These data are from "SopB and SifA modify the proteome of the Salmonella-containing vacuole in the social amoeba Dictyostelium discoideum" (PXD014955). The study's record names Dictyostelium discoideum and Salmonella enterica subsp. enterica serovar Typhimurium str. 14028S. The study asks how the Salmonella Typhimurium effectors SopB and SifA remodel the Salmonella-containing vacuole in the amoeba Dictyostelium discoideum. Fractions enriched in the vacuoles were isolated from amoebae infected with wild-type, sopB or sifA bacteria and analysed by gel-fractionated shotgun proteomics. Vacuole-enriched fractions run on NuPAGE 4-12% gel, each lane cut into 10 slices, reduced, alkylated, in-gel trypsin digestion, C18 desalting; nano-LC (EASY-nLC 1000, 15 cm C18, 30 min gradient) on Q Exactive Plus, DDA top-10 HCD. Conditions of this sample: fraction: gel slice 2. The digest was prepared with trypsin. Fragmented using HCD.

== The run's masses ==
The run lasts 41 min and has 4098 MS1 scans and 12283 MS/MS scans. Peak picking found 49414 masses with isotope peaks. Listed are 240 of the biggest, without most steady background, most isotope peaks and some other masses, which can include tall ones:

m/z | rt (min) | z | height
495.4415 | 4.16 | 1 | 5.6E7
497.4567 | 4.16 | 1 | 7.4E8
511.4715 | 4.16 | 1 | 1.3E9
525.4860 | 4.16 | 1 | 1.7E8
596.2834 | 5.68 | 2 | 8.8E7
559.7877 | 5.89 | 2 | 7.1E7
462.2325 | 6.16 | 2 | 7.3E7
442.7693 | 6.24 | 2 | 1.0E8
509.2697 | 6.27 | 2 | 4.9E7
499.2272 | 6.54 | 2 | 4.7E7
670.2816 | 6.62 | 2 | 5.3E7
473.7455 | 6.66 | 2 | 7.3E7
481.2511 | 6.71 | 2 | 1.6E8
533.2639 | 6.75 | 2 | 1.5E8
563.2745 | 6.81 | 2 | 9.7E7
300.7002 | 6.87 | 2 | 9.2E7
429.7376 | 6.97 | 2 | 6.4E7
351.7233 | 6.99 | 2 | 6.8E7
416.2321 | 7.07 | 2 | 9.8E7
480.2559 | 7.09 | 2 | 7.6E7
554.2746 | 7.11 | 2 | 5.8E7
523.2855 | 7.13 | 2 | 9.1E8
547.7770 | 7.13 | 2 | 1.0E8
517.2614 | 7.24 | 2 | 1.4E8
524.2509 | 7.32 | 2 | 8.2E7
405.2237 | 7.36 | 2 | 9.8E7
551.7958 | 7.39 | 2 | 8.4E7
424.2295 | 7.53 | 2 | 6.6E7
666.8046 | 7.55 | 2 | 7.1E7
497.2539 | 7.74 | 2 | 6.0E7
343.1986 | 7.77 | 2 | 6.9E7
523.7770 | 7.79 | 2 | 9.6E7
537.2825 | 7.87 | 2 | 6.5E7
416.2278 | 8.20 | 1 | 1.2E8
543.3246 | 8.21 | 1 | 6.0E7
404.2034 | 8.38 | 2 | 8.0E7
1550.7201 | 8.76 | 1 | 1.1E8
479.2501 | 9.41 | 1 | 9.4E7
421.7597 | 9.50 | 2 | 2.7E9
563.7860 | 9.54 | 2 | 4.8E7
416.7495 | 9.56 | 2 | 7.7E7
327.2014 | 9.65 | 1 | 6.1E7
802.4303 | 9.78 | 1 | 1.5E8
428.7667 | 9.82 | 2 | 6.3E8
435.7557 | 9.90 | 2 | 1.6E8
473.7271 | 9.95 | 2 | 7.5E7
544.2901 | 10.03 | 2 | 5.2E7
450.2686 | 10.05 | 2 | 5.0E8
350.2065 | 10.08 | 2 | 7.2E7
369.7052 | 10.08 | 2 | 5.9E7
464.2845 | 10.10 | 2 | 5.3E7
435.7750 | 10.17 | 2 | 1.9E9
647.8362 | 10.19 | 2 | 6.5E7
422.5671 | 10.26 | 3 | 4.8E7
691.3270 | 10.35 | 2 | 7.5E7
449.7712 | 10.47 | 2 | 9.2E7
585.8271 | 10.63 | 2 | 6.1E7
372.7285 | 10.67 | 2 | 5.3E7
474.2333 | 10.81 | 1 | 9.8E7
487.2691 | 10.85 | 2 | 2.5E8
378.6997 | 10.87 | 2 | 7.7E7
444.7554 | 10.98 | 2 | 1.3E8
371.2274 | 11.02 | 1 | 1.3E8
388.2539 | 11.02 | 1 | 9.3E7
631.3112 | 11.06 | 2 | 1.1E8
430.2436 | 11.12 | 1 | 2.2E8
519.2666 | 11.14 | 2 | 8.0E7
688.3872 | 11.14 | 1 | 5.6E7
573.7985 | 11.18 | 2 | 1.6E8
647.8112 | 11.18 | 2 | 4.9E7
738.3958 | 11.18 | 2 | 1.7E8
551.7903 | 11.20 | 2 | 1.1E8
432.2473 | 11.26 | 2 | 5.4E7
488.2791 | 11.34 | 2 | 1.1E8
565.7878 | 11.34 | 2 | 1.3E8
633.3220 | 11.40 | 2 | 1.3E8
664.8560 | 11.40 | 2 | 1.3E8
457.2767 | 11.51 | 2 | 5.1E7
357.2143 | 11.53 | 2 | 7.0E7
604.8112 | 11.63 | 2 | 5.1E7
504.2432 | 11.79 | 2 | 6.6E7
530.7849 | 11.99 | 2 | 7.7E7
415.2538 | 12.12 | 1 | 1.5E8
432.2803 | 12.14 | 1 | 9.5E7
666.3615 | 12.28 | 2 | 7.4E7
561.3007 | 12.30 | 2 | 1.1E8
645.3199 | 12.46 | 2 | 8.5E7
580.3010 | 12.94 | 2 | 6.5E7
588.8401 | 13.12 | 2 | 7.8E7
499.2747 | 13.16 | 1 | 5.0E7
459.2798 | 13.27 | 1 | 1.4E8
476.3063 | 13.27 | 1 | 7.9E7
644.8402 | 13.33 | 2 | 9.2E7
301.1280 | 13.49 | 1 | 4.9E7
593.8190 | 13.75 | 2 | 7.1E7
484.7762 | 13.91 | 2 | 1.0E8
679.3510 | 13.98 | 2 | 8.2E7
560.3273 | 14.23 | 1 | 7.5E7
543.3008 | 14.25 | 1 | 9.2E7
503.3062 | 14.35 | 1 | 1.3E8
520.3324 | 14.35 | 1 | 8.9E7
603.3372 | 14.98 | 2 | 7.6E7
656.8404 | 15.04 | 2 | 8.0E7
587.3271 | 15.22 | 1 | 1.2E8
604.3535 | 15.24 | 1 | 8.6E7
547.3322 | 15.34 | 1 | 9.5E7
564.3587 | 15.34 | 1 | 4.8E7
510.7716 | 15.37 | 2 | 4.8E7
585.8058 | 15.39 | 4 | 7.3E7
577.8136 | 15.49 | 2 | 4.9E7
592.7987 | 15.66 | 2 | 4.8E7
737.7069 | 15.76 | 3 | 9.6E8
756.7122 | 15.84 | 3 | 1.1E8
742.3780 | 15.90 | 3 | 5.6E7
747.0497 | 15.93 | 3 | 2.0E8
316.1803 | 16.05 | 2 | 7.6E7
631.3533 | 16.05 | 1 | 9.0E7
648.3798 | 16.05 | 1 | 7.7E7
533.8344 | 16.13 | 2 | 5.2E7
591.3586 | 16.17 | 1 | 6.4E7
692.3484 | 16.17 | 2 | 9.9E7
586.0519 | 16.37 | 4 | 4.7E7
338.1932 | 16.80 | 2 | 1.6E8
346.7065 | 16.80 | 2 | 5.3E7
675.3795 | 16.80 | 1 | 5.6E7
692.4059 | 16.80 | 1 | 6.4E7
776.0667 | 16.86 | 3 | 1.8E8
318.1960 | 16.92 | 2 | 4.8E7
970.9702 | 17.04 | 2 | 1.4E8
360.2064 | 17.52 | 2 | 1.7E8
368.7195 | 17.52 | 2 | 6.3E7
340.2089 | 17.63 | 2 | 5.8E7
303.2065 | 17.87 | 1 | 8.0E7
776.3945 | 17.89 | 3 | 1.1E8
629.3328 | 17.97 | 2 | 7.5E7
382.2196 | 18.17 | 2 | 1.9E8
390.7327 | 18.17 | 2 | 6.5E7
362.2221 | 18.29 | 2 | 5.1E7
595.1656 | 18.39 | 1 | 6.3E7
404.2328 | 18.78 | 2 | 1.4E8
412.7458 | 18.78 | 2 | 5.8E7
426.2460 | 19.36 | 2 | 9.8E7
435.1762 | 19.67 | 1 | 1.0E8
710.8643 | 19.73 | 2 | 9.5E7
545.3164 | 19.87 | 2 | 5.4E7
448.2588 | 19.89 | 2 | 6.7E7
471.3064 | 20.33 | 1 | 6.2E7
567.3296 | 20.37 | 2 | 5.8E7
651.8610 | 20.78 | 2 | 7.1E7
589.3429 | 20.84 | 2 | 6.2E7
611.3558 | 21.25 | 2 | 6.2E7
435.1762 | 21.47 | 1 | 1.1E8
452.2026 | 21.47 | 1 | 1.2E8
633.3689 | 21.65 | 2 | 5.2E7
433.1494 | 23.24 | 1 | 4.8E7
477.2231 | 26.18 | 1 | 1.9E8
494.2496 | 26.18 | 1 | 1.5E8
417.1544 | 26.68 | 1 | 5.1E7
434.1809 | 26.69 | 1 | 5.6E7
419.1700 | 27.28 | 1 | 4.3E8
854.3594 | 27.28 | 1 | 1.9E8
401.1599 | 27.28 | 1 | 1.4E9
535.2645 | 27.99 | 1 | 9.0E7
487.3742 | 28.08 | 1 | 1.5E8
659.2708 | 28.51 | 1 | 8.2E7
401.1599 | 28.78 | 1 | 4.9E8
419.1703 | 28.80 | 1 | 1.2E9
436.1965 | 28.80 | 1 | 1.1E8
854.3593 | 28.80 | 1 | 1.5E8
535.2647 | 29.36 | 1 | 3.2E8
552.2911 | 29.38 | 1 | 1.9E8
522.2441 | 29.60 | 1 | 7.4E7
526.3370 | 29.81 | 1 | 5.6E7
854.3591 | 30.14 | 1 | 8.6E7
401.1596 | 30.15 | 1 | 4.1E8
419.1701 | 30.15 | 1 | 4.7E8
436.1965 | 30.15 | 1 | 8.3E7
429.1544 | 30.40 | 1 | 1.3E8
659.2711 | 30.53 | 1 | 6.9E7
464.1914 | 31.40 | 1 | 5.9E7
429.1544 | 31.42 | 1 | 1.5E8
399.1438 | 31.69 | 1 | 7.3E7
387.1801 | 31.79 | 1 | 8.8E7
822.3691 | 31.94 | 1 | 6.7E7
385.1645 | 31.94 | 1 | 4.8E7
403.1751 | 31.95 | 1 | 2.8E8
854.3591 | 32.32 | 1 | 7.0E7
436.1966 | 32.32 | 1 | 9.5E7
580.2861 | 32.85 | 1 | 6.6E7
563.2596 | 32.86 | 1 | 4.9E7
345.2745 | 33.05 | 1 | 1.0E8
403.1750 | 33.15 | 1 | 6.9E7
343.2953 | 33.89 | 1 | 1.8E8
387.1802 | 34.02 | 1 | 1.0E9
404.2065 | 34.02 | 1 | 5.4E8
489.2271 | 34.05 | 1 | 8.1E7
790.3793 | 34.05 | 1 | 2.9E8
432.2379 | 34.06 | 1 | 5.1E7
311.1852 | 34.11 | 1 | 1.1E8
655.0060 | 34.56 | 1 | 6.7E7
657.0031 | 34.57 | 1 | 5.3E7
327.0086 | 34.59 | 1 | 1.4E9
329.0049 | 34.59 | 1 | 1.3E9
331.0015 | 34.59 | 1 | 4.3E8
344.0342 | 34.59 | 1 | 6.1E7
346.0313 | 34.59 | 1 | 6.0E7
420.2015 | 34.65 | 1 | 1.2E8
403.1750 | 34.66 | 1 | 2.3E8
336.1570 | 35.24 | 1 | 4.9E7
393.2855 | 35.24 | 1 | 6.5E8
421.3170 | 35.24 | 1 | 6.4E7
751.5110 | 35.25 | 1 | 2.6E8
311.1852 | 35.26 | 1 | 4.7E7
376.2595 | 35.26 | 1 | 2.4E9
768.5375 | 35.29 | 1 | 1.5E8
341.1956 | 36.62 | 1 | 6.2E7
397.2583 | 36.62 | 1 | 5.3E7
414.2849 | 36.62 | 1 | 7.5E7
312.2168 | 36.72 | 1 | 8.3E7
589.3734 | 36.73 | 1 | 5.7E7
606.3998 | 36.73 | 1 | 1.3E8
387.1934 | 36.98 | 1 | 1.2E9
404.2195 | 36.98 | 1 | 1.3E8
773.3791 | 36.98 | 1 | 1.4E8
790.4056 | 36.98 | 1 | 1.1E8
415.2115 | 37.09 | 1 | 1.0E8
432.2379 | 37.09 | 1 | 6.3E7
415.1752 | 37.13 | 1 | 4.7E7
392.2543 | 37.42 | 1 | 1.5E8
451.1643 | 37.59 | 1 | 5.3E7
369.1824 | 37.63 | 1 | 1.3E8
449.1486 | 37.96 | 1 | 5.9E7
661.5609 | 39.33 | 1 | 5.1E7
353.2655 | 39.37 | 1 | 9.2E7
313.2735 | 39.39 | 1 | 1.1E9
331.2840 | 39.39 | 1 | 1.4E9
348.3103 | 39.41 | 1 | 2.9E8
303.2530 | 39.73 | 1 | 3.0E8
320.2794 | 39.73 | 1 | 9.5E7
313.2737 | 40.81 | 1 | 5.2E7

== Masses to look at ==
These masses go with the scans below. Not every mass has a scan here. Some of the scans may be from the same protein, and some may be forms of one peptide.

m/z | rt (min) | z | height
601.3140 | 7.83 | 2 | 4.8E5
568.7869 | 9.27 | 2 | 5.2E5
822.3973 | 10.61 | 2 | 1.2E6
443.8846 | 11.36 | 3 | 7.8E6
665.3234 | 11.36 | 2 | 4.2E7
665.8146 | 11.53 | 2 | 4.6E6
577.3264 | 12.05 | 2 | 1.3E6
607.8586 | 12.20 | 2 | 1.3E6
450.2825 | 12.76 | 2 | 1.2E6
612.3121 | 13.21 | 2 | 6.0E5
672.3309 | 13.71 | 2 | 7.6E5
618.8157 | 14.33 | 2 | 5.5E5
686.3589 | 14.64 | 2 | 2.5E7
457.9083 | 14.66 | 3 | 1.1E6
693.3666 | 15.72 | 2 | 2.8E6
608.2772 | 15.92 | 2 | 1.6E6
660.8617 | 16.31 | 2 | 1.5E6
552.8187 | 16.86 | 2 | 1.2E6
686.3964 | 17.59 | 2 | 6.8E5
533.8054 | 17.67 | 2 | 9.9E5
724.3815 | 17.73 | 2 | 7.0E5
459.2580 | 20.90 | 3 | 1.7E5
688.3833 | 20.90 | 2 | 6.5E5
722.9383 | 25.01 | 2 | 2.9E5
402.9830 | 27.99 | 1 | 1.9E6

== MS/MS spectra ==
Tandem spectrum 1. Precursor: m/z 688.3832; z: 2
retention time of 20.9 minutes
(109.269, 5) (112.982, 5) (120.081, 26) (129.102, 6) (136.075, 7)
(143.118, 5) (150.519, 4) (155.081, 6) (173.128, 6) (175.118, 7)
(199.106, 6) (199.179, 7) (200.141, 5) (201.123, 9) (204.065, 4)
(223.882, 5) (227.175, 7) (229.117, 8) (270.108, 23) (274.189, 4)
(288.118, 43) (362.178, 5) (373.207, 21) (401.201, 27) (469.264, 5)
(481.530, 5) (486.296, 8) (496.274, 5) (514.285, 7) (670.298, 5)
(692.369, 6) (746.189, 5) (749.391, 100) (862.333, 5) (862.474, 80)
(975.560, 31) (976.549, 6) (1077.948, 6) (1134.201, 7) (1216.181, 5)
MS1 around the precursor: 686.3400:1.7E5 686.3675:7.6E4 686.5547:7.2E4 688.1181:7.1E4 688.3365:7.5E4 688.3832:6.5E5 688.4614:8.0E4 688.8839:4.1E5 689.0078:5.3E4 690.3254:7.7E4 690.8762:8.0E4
Assignments:
749.391 y6
862.474 y7
288.118 b3
975.560 y8
401.201 b4
270.108 b3-H2O
373.207 a4
201.123 internal IS
514.285 b5
175.118 y1
227.175 internal IL
199.179 internal IL-CO
173.128 internal IS-CO
496.274 b5-H2O
Matches:
1. DTAILISNLM(ox)LR (highly likely)
Source protein: Uncharacterized protein (G0D71_23760, A0A3V2STL1, Salmonella enterica)

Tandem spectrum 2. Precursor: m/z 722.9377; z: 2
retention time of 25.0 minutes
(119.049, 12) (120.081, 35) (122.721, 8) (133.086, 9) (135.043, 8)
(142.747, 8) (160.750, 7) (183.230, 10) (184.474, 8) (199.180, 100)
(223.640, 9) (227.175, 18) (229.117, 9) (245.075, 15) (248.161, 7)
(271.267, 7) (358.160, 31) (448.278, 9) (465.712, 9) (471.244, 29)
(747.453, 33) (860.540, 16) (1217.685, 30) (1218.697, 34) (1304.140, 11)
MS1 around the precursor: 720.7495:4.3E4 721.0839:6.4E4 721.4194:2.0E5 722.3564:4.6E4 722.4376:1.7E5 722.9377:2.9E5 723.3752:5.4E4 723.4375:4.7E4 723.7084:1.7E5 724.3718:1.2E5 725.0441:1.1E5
Assignments:
199.180 a2
1218.697 y11 isotope
747.453 y7
358.160 internal IDE
1217.685 y11
471.244 b4
227.175 b2
860.540 y8
245.075 internal DE
448.278 y4
229.117 internal ID
248.161 y2
Matches:
1. LIDEILSVLSLTK with an M+1 precursor (almost certain)
Source protein: ABC transporter G family member 3 (abcG3, Q8T690)

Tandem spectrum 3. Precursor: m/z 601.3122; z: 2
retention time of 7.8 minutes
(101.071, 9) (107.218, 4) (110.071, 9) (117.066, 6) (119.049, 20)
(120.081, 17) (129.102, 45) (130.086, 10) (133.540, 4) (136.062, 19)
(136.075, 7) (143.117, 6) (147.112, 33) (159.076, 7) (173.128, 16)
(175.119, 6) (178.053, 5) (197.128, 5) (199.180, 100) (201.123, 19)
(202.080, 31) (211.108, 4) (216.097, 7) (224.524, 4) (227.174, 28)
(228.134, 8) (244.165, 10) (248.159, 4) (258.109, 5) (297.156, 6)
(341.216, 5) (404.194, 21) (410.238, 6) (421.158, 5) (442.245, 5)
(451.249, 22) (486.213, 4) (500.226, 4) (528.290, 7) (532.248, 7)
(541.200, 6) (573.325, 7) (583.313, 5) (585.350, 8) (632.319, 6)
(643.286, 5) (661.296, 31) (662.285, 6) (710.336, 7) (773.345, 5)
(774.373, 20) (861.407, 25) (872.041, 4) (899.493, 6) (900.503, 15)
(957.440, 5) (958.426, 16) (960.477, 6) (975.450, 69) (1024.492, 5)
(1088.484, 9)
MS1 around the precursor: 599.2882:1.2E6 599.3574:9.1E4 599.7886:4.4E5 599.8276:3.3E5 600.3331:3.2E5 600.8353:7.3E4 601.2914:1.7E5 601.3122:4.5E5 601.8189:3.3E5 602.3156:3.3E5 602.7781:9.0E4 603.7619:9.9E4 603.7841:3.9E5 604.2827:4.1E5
Assignments:
199.180 a2
975.450 y8
129.102 y1-H2O
147.112 y1
661.296 y5
202.080 internal NS
227.174 b2
861.407 y7
404.194 y3
774.373 y6
201.123 internal SI
173.128 internal SI-CO
958.426 y8-NH3
244.165 y2
130.086 y1-NH3
101.071 Q immonium
228.134 internal IN
532.248 y4
410.238 b4-H2O
341.216 b3
643.286 y5-H2O
957.440 y8-H2O
Matches:
1. IINSIEQC(cam)PK (highly likely)
Source protein: Ras GTPase activation domain-containing protein (DDB_G0274211, Q8SSU4)

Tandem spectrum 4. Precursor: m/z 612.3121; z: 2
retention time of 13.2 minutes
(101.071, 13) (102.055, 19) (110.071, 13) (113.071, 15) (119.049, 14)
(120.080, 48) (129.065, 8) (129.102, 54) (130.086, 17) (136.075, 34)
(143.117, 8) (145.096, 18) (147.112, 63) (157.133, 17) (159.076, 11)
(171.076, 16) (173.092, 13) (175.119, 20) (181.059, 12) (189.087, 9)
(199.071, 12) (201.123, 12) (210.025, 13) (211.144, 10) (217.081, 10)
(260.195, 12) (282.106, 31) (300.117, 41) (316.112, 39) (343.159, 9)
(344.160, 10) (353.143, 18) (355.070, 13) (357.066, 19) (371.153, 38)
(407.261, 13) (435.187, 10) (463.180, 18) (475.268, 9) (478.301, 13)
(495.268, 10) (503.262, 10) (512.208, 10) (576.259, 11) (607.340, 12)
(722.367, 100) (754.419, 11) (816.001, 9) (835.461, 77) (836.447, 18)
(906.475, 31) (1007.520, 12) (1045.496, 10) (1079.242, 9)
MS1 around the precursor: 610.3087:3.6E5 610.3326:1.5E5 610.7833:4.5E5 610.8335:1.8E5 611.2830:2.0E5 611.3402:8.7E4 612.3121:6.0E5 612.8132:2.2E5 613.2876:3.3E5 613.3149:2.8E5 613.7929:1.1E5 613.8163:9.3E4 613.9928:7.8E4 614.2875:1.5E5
Assignments:
722.367 y6
835.461 y7
147.112 y1
129.102 y1-H2O
120.080 F immonium
300.117 b3-H2O
316.112 internal DEA
371.153 b4-H2O
906.475 y8
102.055 a1
463.180 internal DEAF
145.096 internal TA-CO
130.086 y1-NH3
407.261 y3
478.301 y4
173.092 internal TA
607.340 y5
260.195 y2
199.071 b2-H2O
1007.520 y9
495.268 y9-H2O^2+
217.081 b2
189.087 a2
Matches:
1. ESTAIDEAFIK (almost certain)
Source protein: Ras-related protein Rab-1C (Rab1C, O76173)

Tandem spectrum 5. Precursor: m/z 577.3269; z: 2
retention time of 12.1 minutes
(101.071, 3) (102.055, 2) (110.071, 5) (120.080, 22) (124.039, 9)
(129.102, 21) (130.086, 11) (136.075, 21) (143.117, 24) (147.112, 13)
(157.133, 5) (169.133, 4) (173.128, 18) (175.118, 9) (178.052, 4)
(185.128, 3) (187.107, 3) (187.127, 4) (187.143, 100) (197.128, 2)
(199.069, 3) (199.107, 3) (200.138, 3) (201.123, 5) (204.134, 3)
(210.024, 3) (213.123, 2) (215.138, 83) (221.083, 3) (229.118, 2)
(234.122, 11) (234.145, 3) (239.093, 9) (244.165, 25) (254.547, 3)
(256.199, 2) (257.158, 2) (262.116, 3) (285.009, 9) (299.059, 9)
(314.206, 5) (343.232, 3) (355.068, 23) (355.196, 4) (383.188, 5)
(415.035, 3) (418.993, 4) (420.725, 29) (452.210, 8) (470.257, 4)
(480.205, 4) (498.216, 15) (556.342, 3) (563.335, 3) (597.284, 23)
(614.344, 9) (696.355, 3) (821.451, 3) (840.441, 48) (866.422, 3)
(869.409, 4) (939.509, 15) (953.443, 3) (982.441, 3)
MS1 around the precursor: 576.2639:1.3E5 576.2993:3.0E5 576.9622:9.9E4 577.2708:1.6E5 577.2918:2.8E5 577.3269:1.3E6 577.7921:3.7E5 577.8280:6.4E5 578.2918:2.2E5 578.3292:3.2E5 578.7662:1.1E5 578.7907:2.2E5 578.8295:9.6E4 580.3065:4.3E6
Assignments:
187.143 a2
215.138 b2
840.441 y8
420.725 y8^2+
244.165 y2
597.284 internal PEGVDV
129.102 y1-H2O
498.216 internal PEGVD
939.509 y9
147.112 y1
130.086 y1-NH3
614.344 y6
314.206 b3
383.188 internal VPEG
470.257 y9^2+
343.232 y3
102.055 E immonium
197.128 b2-H2O
Matches:
1. TIVPEGVDVPK (almost certain)
Source protein: ABC transporter G family member 3 (abcG3, Q8T690)

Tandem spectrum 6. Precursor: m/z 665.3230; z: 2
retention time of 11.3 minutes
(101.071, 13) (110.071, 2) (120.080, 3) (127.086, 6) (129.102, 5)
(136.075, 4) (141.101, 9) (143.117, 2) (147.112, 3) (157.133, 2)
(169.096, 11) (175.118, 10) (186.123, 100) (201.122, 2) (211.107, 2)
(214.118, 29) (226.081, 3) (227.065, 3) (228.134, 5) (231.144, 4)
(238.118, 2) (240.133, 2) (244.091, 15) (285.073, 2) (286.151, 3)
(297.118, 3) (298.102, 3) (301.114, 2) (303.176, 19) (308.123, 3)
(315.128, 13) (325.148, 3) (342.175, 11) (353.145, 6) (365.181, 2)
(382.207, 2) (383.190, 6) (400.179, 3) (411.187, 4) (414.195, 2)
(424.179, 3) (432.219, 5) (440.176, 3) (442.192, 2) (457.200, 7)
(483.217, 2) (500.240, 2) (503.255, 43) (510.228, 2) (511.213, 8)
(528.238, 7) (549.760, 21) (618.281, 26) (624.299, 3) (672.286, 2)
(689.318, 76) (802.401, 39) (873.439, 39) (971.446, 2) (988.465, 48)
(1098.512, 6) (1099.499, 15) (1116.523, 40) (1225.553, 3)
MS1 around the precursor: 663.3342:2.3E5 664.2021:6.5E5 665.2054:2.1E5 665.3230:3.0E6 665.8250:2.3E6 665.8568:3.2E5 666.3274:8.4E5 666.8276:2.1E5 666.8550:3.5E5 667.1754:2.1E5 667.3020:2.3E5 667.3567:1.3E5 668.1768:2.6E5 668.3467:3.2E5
Assignments:
186.123 a2
689.318 y6
988.465 y9
503.255 y4
1116.523 y10
873.439 y8
802.401 y7
214.118 b2
618.281 y5
549.760 y10-H2O^2+
303.176 y2
1099.499 y10-NH3
244.091 internal QD
315.128 internal QDA
101.071 Q immonium
342.175 b3
175.118 y1
511.213 b5-NH3
457.200 b4
528.238 b5
1098.512 y10-H2O
228.134 internal VQ
432.219 y3
286.151 y2-NH3
440.176 b4-NH3
325.148 b3-NH3
624.299 b6-NH3
414.195 internal VQDA
500.240 a5
672.286 y6-NH3
510.228 b5-H2O
971.446 y9-NH3
Matches:
1. NVQDAIADAEQR (almost certain)
Source protein: Keratin, type II cytoskeletal 2 epidermal (KRT2, P35908, Homo sapiens) (or a close relative), a common contaminant

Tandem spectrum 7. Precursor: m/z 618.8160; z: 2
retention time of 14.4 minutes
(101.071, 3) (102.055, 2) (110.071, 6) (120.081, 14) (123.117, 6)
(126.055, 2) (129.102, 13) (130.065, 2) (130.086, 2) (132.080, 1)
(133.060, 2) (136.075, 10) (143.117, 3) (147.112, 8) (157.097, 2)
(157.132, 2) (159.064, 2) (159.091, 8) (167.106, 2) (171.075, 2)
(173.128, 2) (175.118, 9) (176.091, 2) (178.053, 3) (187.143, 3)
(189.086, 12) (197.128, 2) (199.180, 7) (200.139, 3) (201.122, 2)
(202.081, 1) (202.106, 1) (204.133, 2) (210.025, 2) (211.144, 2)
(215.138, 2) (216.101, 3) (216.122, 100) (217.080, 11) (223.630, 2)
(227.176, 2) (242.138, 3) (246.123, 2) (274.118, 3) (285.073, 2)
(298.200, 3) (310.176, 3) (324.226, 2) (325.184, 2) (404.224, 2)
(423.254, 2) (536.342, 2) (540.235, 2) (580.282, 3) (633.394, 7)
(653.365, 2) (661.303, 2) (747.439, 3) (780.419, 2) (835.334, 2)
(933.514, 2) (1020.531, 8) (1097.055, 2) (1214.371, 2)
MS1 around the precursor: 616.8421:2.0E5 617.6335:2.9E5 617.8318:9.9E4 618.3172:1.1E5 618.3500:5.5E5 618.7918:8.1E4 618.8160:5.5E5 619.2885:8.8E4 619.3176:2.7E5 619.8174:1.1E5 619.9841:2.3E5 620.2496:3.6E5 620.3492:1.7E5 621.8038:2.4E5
Assignments:
129.102 y1-H2O
189.086 a2
217.080 b2
136.075 Y immonium
147.112 y1
159.091 W immonium
1020.531 y8
633.394 y5
747.439 y6
310.176 y2
324.226 internal PII
130.086 y1-NH3
423.254 y3
325.184 internal NPI
102.055 E immonium
536.342 y4
933.514 y7
Matches:
1. SESWNPIIYK (almost certain)
Source protein: Ras GTPase activation domain-containing protein (DDB_G0274211, Q8SSU4)

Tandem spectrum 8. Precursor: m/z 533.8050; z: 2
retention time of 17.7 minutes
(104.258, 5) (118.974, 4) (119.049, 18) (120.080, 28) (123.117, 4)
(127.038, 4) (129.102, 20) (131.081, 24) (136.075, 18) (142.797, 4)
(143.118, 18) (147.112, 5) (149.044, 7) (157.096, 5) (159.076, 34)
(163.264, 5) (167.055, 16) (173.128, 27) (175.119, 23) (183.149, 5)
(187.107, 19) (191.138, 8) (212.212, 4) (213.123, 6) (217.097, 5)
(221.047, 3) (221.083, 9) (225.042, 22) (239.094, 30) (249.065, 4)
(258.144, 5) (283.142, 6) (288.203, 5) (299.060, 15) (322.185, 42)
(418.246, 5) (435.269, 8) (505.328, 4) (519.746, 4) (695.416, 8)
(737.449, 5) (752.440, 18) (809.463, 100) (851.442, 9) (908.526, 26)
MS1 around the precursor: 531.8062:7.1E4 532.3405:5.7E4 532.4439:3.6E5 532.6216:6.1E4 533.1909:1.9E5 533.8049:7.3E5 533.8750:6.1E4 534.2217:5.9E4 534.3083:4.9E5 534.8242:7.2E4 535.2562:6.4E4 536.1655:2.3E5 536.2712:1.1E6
Assignments:
809.463 y7
159.076 b2
120.080 F immonium
908.526 y8
131.081 a2
175.119 y1
129.102 internal VG-CO
752.440 y6
435.269 y3
695.416 y5
418.246 y3-NH3
258.144 b3
288.203 y2
157.096 internal VG
Matches:
1. SAVGGFIFLR (almost certain)
Source protein: Ras GTPase activation domain-containing protein (DDB_G0274211, Q8SSU4)

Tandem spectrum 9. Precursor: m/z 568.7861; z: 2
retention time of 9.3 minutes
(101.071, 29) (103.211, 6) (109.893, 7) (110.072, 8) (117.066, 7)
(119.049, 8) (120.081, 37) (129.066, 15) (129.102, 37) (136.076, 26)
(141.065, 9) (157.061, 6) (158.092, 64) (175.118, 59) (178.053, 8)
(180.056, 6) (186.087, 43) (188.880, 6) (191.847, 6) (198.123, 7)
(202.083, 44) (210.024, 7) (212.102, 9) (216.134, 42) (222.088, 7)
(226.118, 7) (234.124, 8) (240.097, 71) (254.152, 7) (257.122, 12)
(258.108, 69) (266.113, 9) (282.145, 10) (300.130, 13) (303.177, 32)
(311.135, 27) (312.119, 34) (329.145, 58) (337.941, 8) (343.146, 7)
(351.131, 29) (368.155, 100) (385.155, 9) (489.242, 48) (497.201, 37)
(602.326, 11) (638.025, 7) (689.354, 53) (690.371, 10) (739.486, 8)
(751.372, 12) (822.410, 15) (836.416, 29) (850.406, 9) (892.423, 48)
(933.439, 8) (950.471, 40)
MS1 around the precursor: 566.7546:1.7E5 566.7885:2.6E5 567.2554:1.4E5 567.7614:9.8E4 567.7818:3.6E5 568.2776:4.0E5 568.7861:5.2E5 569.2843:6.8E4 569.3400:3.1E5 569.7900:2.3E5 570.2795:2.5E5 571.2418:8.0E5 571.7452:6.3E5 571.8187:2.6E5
Assignments:
158.092 a2
175.118 y1
689.354 y6
489.242 y4
186.087 b2
950.471 y8
120.081 F immonium
303.177 y2
101.071 Q immonium
300.130 b3
602.326 y5
933.439 y8-NH3
Matches:
1. NANFSLGEQR with an M+1 precursor (highly likely)
Source protein: Phosphatidylinositol 3-kinase (pikF, Q55FX5)

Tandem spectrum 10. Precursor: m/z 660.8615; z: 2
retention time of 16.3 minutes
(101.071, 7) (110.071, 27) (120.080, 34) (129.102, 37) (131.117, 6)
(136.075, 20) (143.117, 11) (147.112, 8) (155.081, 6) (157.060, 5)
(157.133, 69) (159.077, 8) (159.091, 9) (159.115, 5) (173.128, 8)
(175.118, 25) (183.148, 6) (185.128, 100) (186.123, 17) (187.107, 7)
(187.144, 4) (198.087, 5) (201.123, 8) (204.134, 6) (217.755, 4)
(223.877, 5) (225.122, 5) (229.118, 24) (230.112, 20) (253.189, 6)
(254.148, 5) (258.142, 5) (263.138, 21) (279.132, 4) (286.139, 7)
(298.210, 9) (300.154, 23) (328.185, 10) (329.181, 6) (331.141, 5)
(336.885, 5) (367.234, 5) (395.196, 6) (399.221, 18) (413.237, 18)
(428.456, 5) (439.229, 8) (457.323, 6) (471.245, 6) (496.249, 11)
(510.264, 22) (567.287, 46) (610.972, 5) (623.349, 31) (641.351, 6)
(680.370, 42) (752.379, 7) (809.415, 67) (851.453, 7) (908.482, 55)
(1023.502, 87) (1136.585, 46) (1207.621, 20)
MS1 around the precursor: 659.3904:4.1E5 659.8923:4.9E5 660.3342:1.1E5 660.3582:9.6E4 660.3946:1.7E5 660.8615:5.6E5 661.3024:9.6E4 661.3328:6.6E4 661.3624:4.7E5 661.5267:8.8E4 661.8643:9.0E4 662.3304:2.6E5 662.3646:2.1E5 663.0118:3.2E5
Assignments:
185.128 b2
1023.502 y8
157.133 a2
809.415 y6
908.482 y7
1136.585 y9
680.370 b6-H2O
623.349 y5
175.118 y1
229.118 internal LD
300.154 internal E(cam)I
510.264 y4
1207.621 y10
136.075 Y immonium
399.221 internal VE(cam)I
413.237 b4
328.185 internal LDV
298.210 b3
439.229 y3
201.123 internal LD-CO
286.139 internal VE(cam)
258.142 internal VE(cam)-CO
Matches:
1. LALDVE(cam)IATYR (about even)
Source protein: Keratin, type II cytoskeletal 2 epidermal (KRT2, P35908, Homo sapiens) (or a close relative), a common contaminant, if the peptide is right

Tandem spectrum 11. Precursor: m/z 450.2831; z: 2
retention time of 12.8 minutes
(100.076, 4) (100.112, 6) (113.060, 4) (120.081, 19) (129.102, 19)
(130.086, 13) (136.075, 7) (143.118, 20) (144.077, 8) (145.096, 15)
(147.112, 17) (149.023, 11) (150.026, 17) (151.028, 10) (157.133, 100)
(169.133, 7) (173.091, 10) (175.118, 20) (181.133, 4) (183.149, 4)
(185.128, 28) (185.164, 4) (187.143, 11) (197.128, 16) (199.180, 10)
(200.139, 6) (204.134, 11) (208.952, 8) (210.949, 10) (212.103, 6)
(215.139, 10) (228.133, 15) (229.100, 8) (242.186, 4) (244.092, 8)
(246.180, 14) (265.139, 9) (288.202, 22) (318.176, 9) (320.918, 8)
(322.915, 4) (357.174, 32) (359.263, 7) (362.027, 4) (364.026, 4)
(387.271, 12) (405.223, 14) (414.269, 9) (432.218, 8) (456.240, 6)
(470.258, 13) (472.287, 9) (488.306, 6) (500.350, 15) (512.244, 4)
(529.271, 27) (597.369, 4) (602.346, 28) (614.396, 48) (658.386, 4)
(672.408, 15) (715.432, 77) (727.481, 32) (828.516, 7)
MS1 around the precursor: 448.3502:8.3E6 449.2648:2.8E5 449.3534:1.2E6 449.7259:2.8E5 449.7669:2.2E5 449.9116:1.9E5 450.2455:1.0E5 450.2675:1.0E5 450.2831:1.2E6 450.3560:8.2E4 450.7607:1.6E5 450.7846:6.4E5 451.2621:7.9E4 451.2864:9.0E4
Assignments:
157.133 a2
715.432 y6
357.174 internal LNE
602.346 y5
185.128 b2
129.102 y1-H2O
147.112 y1
246.180 y2
470.258 internal LLNE
130.086 y1-NH3
359.263 y3
828.516 y7
456.240 internal NEIV
488.306 y4
Matches:
1. ALLNEIVK (almost certain)
Source protein: Ras GTPase activation domain-containing protein (DDB_G0274211, Q8SSU4)

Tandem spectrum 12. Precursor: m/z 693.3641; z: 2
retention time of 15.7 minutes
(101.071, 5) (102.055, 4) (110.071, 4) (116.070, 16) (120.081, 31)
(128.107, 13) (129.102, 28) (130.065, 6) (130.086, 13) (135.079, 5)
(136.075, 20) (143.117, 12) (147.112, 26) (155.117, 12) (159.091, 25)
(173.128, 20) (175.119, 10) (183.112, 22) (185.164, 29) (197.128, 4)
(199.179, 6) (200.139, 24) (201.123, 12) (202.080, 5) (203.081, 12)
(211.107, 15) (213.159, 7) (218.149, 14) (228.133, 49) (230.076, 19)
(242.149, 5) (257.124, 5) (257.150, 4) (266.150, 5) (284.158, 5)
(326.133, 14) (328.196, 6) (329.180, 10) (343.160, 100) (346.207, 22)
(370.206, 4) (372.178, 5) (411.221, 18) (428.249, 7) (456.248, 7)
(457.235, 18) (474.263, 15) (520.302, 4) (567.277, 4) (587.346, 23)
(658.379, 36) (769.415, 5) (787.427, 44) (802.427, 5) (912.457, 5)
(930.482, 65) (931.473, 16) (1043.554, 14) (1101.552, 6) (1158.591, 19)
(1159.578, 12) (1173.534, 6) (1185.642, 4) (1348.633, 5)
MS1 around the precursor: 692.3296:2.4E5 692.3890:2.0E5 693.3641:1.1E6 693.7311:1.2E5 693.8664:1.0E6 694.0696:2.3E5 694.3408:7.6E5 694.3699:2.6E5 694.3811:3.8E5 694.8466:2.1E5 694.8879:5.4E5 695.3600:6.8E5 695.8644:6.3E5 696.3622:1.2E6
Assignments:
343.160 b3
930.482 y8
228.133 b2
787.427 y7
658.379 y6
129.102 y1-H2O
147.112 y1
200.139 a2
587.346 y5
346.207 y3
1158.591 y10
230.076 internal ND
457.235 y4-NH3
211.107 b2-NH3
474.263 y4
326.133 b3-NH3
218.149 y2
130.086 y1-NH3
201.123 y2-NH3
329.180 y3-NH3
328.196 y3-H2O
769.415 y7-H2O
912.457 b8
101.071 Q immonium
202.080 internal ND-CO
257.124 internal QQ
242.149 internal LQ
370.206 internal LQQ
102.055 E immonium
257.150 internal LE(me)
Matches:
1. LNDLE(me)EALQQAK (highly likely)
Source protein: Keratin, type II cytoskeletal 2 epidermal (KRT2, P35908, Homo sapiens) (or a close relative), a common contaminant

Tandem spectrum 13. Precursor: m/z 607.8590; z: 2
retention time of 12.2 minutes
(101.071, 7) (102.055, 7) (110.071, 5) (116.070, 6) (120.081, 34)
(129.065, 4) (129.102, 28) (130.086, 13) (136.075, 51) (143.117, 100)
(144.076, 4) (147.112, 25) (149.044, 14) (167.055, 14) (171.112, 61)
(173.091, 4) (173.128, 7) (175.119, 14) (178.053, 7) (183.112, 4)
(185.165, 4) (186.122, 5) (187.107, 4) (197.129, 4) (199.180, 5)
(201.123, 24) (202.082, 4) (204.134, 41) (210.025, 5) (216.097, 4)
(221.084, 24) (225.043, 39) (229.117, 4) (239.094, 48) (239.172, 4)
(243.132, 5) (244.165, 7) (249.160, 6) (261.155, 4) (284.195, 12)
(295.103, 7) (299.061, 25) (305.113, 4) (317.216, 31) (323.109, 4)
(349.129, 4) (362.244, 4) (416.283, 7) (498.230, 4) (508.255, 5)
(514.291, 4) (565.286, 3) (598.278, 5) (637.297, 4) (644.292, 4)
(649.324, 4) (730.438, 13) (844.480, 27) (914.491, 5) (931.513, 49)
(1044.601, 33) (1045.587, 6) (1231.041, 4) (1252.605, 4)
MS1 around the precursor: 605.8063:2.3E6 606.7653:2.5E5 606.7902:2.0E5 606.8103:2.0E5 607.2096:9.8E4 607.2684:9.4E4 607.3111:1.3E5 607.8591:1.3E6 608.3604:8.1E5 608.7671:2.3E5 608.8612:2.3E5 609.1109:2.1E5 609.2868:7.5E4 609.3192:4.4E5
Assignments:
143.117 a2
171.112 b2
931.513 y9
204.134 y2
1044.601 y10
317.216 y3
129.102 y1-H2O
844.480 y8
147.112 y1
201.123 internal LS
730.438 y7
130.086 y1-NH3
284.195 b3
173.128 internal LS-CO
416.283 y4
914.491 y9-NH3
186.122 y2-H2O
514.291 y10-NH3^2+
202.082 internal SN
187.107 y2-NH3
183.112 internal LS-H2O
Matches:
1. AVLSNSNLVLGK (almost certain)
Source protein: Ras GTPase activation domain-containing protein (DDB_G0274211, Q8SSU4)

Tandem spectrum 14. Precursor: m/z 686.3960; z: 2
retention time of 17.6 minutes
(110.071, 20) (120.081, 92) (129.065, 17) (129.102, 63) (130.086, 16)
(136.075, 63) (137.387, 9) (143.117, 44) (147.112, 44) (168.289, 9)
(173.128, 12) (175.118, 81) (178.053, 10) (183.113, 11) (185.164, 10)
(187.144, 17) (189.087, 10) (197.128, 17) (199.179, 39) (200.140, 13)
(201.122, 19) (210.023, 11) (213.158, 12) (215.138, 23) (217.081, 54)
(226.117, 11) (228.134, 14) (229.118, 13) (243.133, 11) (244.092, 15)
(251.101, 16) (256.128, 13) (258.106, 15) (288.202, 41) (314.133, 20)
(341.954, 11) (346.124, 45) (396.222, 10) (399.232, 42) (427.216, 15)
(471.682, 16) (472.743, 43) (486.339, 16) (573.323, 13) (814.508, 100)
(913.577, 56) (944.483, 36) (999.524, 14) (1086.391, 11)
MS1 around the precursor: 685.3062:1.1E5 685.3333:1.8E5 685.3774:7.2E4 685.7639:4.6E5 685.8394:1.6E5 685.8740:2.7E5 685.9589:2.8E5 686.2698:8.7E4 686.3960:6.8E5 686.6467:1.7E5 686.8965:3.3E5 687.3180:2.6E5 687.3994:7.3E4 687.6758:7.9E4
Assignments:
814.508 y7
175.118 y1
913.577 y8
217.081 b2
346.124 b3
486.339 y4
999.524 b9
189.087 a2
Matches:
1. TDELVTNLIVVR (highly likely)
Source protein: Phosphatidylinositol 3-kinase (pikF, Q55FX5)

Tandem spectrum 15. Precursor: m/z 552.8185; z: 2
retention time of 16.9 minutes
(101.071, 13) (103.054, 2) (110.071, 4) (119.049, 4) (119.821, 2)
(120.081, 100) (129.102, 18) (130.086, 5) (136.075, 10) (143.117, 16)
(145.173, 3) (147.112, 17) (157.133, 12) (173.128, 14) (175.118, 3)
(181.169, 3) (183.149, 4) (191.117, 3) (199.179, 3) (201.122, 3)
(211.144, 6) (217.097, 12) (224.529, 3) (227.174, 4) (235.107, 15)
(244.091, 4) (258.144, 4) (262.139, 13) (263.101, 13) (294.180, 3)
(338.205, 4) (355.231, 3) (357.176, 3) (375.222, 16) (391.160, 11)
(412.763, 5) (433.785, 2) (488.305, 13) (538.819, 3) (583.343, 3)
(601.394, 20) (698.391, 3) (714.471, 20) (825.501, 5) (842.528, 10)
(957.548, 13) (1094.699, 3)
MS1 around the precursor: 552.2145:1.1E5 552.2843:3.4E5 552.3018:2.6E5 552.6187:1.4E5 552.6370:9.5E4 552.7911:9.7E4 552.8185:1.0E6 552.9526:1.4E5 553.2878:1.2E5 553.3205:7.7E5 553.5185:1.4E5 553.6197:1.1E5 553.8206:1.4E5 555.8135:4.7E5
Assignments:
120.081 F immonium
601.394 y5
714.471 y6
129.102 y1-H2O
147.112 y1
375.222 y3
235.107 a2
101.071 Q immonium
262.139 y2
263.101 b2
957.548 y8
488.305 y4
391.160 b3
842.528 y7
130.086 y1-NH3
412.763 y7-H2O^2+
227.174 internal LL
244.091 internal DQ
355.231 internal QLL
199.179 internal LL-CO
357.176 internal DQL
Matches:
1. FDQLLLLDK (almost certain)
Source protein: ABC transporter G family member 3 (abcG3, Q8T690)

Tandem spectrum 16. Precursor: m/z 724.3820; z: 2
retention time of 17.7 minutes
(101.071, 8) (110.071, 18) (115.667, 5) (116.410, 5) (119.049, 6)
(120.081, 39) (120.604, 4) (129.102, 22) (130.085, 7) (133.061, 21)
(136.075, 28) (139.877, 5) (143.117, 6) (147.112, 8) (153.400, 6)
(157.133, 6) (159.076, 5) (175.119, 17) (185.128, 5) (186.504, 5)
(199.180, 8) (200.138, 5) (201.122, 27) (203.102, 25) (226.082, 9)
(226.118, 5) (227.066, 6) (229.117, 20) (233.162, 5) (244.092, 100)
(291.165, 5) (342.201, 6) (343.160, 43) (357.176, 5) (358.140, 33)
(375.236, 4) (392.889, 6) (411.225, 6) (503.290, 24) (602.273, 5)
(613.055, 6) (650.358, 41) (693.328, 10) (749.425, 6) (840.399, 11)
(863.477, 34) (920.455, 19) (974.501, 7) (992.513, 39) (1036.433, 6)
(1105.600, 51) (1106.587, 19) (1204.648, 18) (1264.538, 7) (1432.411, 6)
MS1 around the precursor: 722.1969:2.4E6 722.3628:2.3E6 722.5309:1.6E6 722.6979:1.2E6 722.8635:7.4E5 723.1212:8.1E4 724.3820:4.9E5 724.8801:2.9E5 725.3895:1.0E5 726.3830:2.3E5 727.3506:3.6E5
Assignments:
244.092 b2
1105.600 y10
343.160 b3
650.358 y6
120.081 F immonium
992.513 y9
863.477 y8
201.122 internal TV
503.290 y5
1204.648 y11
175.119 y1
226.082 b2-H2O
101.071 Q immonium
974.501 y9-H2O
749.425 y7
227.066 b2-NH3
342.201 internal VLE
357.176 internal LEN
375.236 y3
Matches:
1. DQVLENVFGATVR (almost certain)
Source protein: DUF590 family protein (DDB_G0293626, Q54BH1)

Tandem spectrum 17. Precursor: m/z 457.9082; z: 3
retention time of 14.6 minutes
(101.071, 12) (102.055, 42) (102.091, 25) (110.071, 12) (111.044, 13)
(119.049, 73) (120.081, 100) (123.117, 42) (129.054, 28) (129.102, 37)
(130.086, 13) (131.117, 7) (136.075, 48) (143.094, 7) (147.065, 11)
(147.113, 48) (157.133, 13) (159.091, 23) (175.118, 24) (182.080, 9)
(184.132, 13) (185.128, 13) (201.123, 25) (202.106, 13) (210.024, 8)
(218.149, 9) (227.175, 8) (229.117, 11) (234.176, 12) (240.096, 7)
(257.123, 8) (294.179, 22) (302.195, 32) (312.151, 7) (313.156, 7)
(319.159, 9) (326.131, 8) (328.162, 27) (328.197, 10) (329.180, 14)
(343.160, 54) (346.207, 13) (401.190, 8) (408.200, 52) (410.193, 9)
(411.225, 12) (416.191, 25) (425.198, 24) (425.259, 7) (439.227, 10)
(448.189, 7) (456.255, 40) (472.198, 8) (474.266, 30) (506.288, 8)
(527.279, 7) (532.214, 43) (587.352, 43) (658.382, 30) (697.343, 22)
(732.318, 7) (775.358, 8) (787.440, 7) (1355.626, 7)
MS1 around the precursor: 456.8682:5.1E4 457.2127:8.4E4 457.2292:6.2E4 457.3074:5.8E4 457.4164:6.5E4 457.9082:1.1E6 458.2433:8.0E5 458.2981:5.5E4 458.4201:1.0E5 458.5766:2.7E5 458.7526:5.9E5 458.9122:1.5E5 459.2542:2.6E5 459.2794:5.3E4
Compared with scan 12, this peptide measures about 14.01 Da lighter. Recurring here: that scan's b3, y1, y2, y3, y4, y5 and y6.
Assignments:
343.160 b3
147.113 y1
587.352 y5
102.055 E immonium
456.255 y4-H2O
129.102 y1-H2O
474.266 y4
658.382 y6
328.162 internal QQA
201.123 y2-NH3
294.179 y5^2+
329.180 y3-NH3
346.207 y3
130.086 y1-NH3
101.071 Q immonium
328.197 y3-H2O
218.149 y2
326.131 b3-NH3
Matches:
1. LNDLEEALQQAK (almost certain)
Source protein: Keratin, type II cytoskeletal 2 epidermal (KRT2, P35908, Homo sapiens) (or a close relative), a common contaminant

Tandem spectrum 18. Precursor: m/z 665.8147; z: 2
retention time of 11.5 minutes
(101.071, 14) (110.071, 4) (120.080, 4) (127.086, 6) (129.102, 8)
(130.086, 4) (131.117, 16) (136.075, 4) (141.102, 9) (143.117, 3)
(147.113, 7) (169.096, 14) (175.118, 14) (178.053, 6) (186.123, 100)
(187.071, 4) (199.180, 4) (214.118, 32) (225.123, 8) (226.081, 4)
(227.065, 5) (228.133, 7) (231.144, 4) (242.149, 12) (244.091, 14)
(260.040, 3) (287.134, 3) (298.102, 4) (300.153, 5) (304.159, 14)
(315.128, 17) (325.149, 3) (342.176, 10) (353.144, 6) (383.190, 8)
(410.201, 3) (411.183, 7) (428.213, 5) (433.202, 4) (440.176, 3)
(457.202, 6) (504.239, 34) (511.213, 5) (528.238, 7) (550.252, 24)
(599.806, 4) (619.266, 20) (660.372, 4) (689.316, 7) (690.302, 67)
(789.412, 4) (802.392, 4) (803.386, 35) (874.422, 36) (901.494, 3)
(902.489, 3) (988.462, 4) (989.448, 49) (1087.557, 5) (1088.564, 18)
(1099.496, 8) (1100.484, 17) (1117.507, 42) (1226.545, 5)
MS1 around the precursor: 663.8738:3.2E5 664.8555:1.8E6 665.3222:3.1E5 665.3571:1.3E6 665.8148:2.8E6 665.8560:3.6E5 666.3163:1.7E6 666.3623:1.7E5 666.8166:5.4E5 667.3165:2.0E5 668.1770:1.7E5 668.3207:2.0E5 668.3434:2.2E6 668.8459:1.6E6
Compared with scan 6, the neutral mass is about 0.98 Da heavier. The peaks in common include scan 6's b2, b3, b4, b5 and y1. Shifted by that mass: that scan's y2 to 304.159, y3 to 433.202, y4 to 504.239, y5 to 619.266, y6 to 690.302.
Assignments:
186.123 a2
690.302 y6
989.448 y9
1117.507 y10
874.422 y8
803.386 y7
504.239 y4
214.118 b2
550.252 y10-H2O^2+
619.266 y5
1100.484 y10-NH3
315.128 internal QDA
101.071 Q immonium
304.159 y2
175.118 y1
244.091 internal QD
342.176 b3
1099.496 y10-H2O
528.238 b5
228.133 internal VQ
457.202 b4
300.153 internal DAI
511.213 b5-NH3
428.213 internal QDAI
187.071 internal DA
433.202 y3
440.176 b4-NH3
325.149 b3-NH3
287.134 y2-NH3
Matches:
1. NVQDAIADAEQ(deam)R (almost certain)
Source protein: Keratin, type II cytoskeletal 2 epidermal (KRT2, P35908, Homo sapiens) (or a close relative), a common contaminant

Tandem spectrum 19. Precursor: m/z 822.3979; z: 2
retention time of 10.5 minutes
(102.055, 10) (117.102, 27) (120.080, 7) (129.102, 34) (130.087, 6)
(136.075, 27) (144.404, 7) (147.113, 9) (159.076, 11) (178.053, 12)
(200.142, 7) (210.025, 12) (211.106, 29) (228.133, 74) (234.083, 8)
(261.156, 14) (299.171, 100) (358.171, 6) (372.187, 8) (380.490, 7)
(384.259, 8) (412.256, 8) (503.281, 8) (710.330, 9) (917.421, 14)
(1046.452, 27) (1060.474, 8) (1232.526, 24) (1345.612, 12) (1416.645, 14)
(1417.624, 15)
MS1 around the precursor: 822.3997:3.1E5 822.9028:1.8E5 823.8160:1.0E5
Assignments: nothing assigned
Matches: no peptide assigned

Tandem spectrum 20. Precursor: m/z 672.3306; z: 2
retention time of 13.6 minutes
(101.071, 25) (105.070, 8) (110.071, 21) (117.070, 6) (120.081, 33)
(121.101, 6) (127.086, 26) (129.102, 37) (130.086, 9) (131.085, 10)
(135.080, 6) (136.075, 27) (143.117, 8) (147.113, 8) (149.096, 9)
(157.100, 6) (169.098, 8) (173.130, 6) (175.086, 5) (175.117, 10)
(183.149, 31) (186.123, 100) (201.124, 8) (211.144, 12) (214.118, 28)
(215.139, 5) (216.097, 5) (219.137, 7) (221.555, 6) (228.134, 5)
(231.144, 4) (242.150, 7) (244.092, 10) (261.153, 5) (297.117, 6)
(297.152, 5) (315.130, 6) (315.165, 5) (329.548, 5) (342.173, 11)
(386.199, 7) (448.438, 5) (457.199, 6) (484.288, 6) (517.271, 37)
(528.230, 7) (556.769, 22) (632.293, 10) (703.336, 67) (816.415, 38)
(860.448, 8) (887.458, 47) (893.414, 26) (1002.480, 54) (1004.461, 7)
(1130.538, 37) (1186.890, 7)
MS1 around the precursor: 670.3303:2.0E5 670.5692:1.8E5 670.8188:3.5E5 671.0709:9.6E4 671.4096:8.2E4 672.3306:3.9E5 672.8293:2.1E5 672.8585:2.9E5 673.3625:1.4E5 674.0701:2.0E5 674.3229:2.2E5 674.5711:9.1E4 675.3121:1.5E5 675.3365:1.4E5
Against scan 6, the neutral mass is about 14.02 Da heavier. The peaks in common include scan 6's b2, b3, b4, b5 and y1. Moved by the same mass: that scan's y4 to 517.271, y5 to 632.293, y6 to 703.336, y7 to 816.415, y8 to 887.458.
Assignments:
186.123 a2
703.336 y6
1002.480 y9
887.458 y8
816.415 y7
517.271 y4
1130.538 y10
214.118 b2
101.071 Q immonium
556.769 y10-H2O^2+
342.173 b3
632.293 y5
175.117 y1
244.092 internal QD
528.230 b5
457.199 b4
315.130 internal QDA
228.134 internal VQ
216.097 internal QD-CO
Matches:
1. NVQDAIADAE(me)QR (highly likely)
Source protein: Keratin, type II cytoskeletal 2 epidermal (KRT2, P35908, Homo sapiens) (or a close relative), a common contaminant

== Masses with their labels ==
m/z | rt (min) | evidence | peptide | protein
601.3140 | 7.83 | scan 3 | IINSIEQC(cam)PK | Ras GTPase activation domain-containing protein (Q8SSU4)
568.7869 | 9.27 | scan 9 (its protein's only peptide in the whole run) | NANFSLGEQR with an M+1 precursor | pikF (rests on one peptide)
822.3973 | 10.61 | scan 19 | unknown | -
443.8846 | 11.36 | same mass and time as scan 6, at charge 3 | NVQDAIADAEQR | KRT2 of Homo sapiens (or a close relative), a contaminant
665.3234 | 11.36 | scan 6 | NVQDAIADAEQR | KRT2 of Homo sapiens (or a close relative), a contaminant
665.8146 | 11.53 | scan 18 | NVQDAIADAEQ(deam)R | KRT2 of Homo sapiens (or a close relative), a contaminant
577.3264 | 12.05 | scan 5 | TIVPEGVDVPK | abcG3
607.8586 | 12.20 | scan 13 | AVLSNSNLVLGK | Ras GTPase activation domain-containing protein (Q8SSU4)
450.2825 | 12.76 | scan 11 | ALLNEIVK | Ras GTPase activation domain-containing protein (Q8SSU4)
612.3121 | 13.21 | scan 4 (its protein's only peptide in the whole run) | ESTAIDEAFIK | Rab1C (rests on one peptide)
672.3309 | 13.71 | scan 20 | NVQDAIADAE(me)QR | KRT2 of Homo sapiens (or a close relative), a contaminant
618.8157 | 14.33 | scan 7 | SESWNPIIYK | Ras GTPase activation domain-containing protein (Q8SSU4)
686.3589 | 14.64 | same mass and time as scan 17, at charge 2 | LNDLEEALQQAK | KRT2 of Homo sapiens (or a close relative), a contaminant
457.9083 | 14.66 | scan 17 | LNDLEEALQQAK | KRT2 of Homo sapiens (or a close relative), a contaminant
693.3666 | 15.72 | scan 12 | LNDLE(me)EALQQAK | KRT2 of Homo sapiens (or a close relative), a contaminant
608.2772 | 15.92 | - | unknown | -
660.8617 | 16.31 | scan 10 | LALDVE(cam)IATYR (only a guess) | KRT2 of Homo sapiens (or a close relative), a contaminant, if the peptide is right
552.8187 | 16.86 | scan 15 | FDQLLLLDK | abcG3
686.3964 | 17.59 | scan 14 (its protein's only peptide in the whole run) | TDELVTNLIVVR | pikF (rests on one peptide)
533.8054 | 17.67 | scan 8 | SAVGGFIFLR | Ras GTPase activation domain-containing protein (Q8SSU4)
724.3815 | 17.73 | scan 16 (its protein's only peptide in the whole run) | DQVLENVFGATVR | DUF590 family protein (Q54BH1) (rests on one peptide)
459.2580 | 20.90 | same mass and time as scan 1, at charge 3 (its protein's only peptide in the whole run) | DTAILISNLM(ox)LR | Uncharacterized protein (A0A3V2STL1) (rests on one peptide)
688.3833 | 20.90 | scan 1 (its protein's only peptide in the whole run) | DTAILISNLM(ox)LR | Uncharacterized protein (A0A3V2STL1) (rests on one peptide)
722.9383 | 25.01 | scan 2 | LIDEILSVLSLTK with an M+1 precursor | abcG3
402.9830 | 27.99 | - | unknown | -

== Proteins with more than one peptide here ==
- Scans 2, 5 and 15: 3 peptides of ABC transporter G family member 3 (abcG3, Q8T690). These scans cover residues 909-921, 1002-1010 and 1082-1092 of its 1393 residues.
- Scans 3, 7, 8, 11 and 13: 5 peptides of Ras GTPase activation domain-containing protein (DDB_G0274211, Q8SSU4). These scans cover residues 676-685, 708-717, 856-867, 1263-1272 and 1340-1347 of its 1728 residues.
- Scans 6, 12, 17, 18 and 20: 2 peptides of Keratin, type II cytoskeletal 2 epidermal (KRT2, P35908, Homo sapiens), a common contaminant. These scans cover residues 419-430 and 442-453 of its 639 residues. Scan 10 may belong here too.
- Scans 9 and 14: 2 peptides of Phosphatidylinositol 3-kinase (pikF, Q55FX5). These scans cover residues 396-405 and 546-557 of its 1382 residues.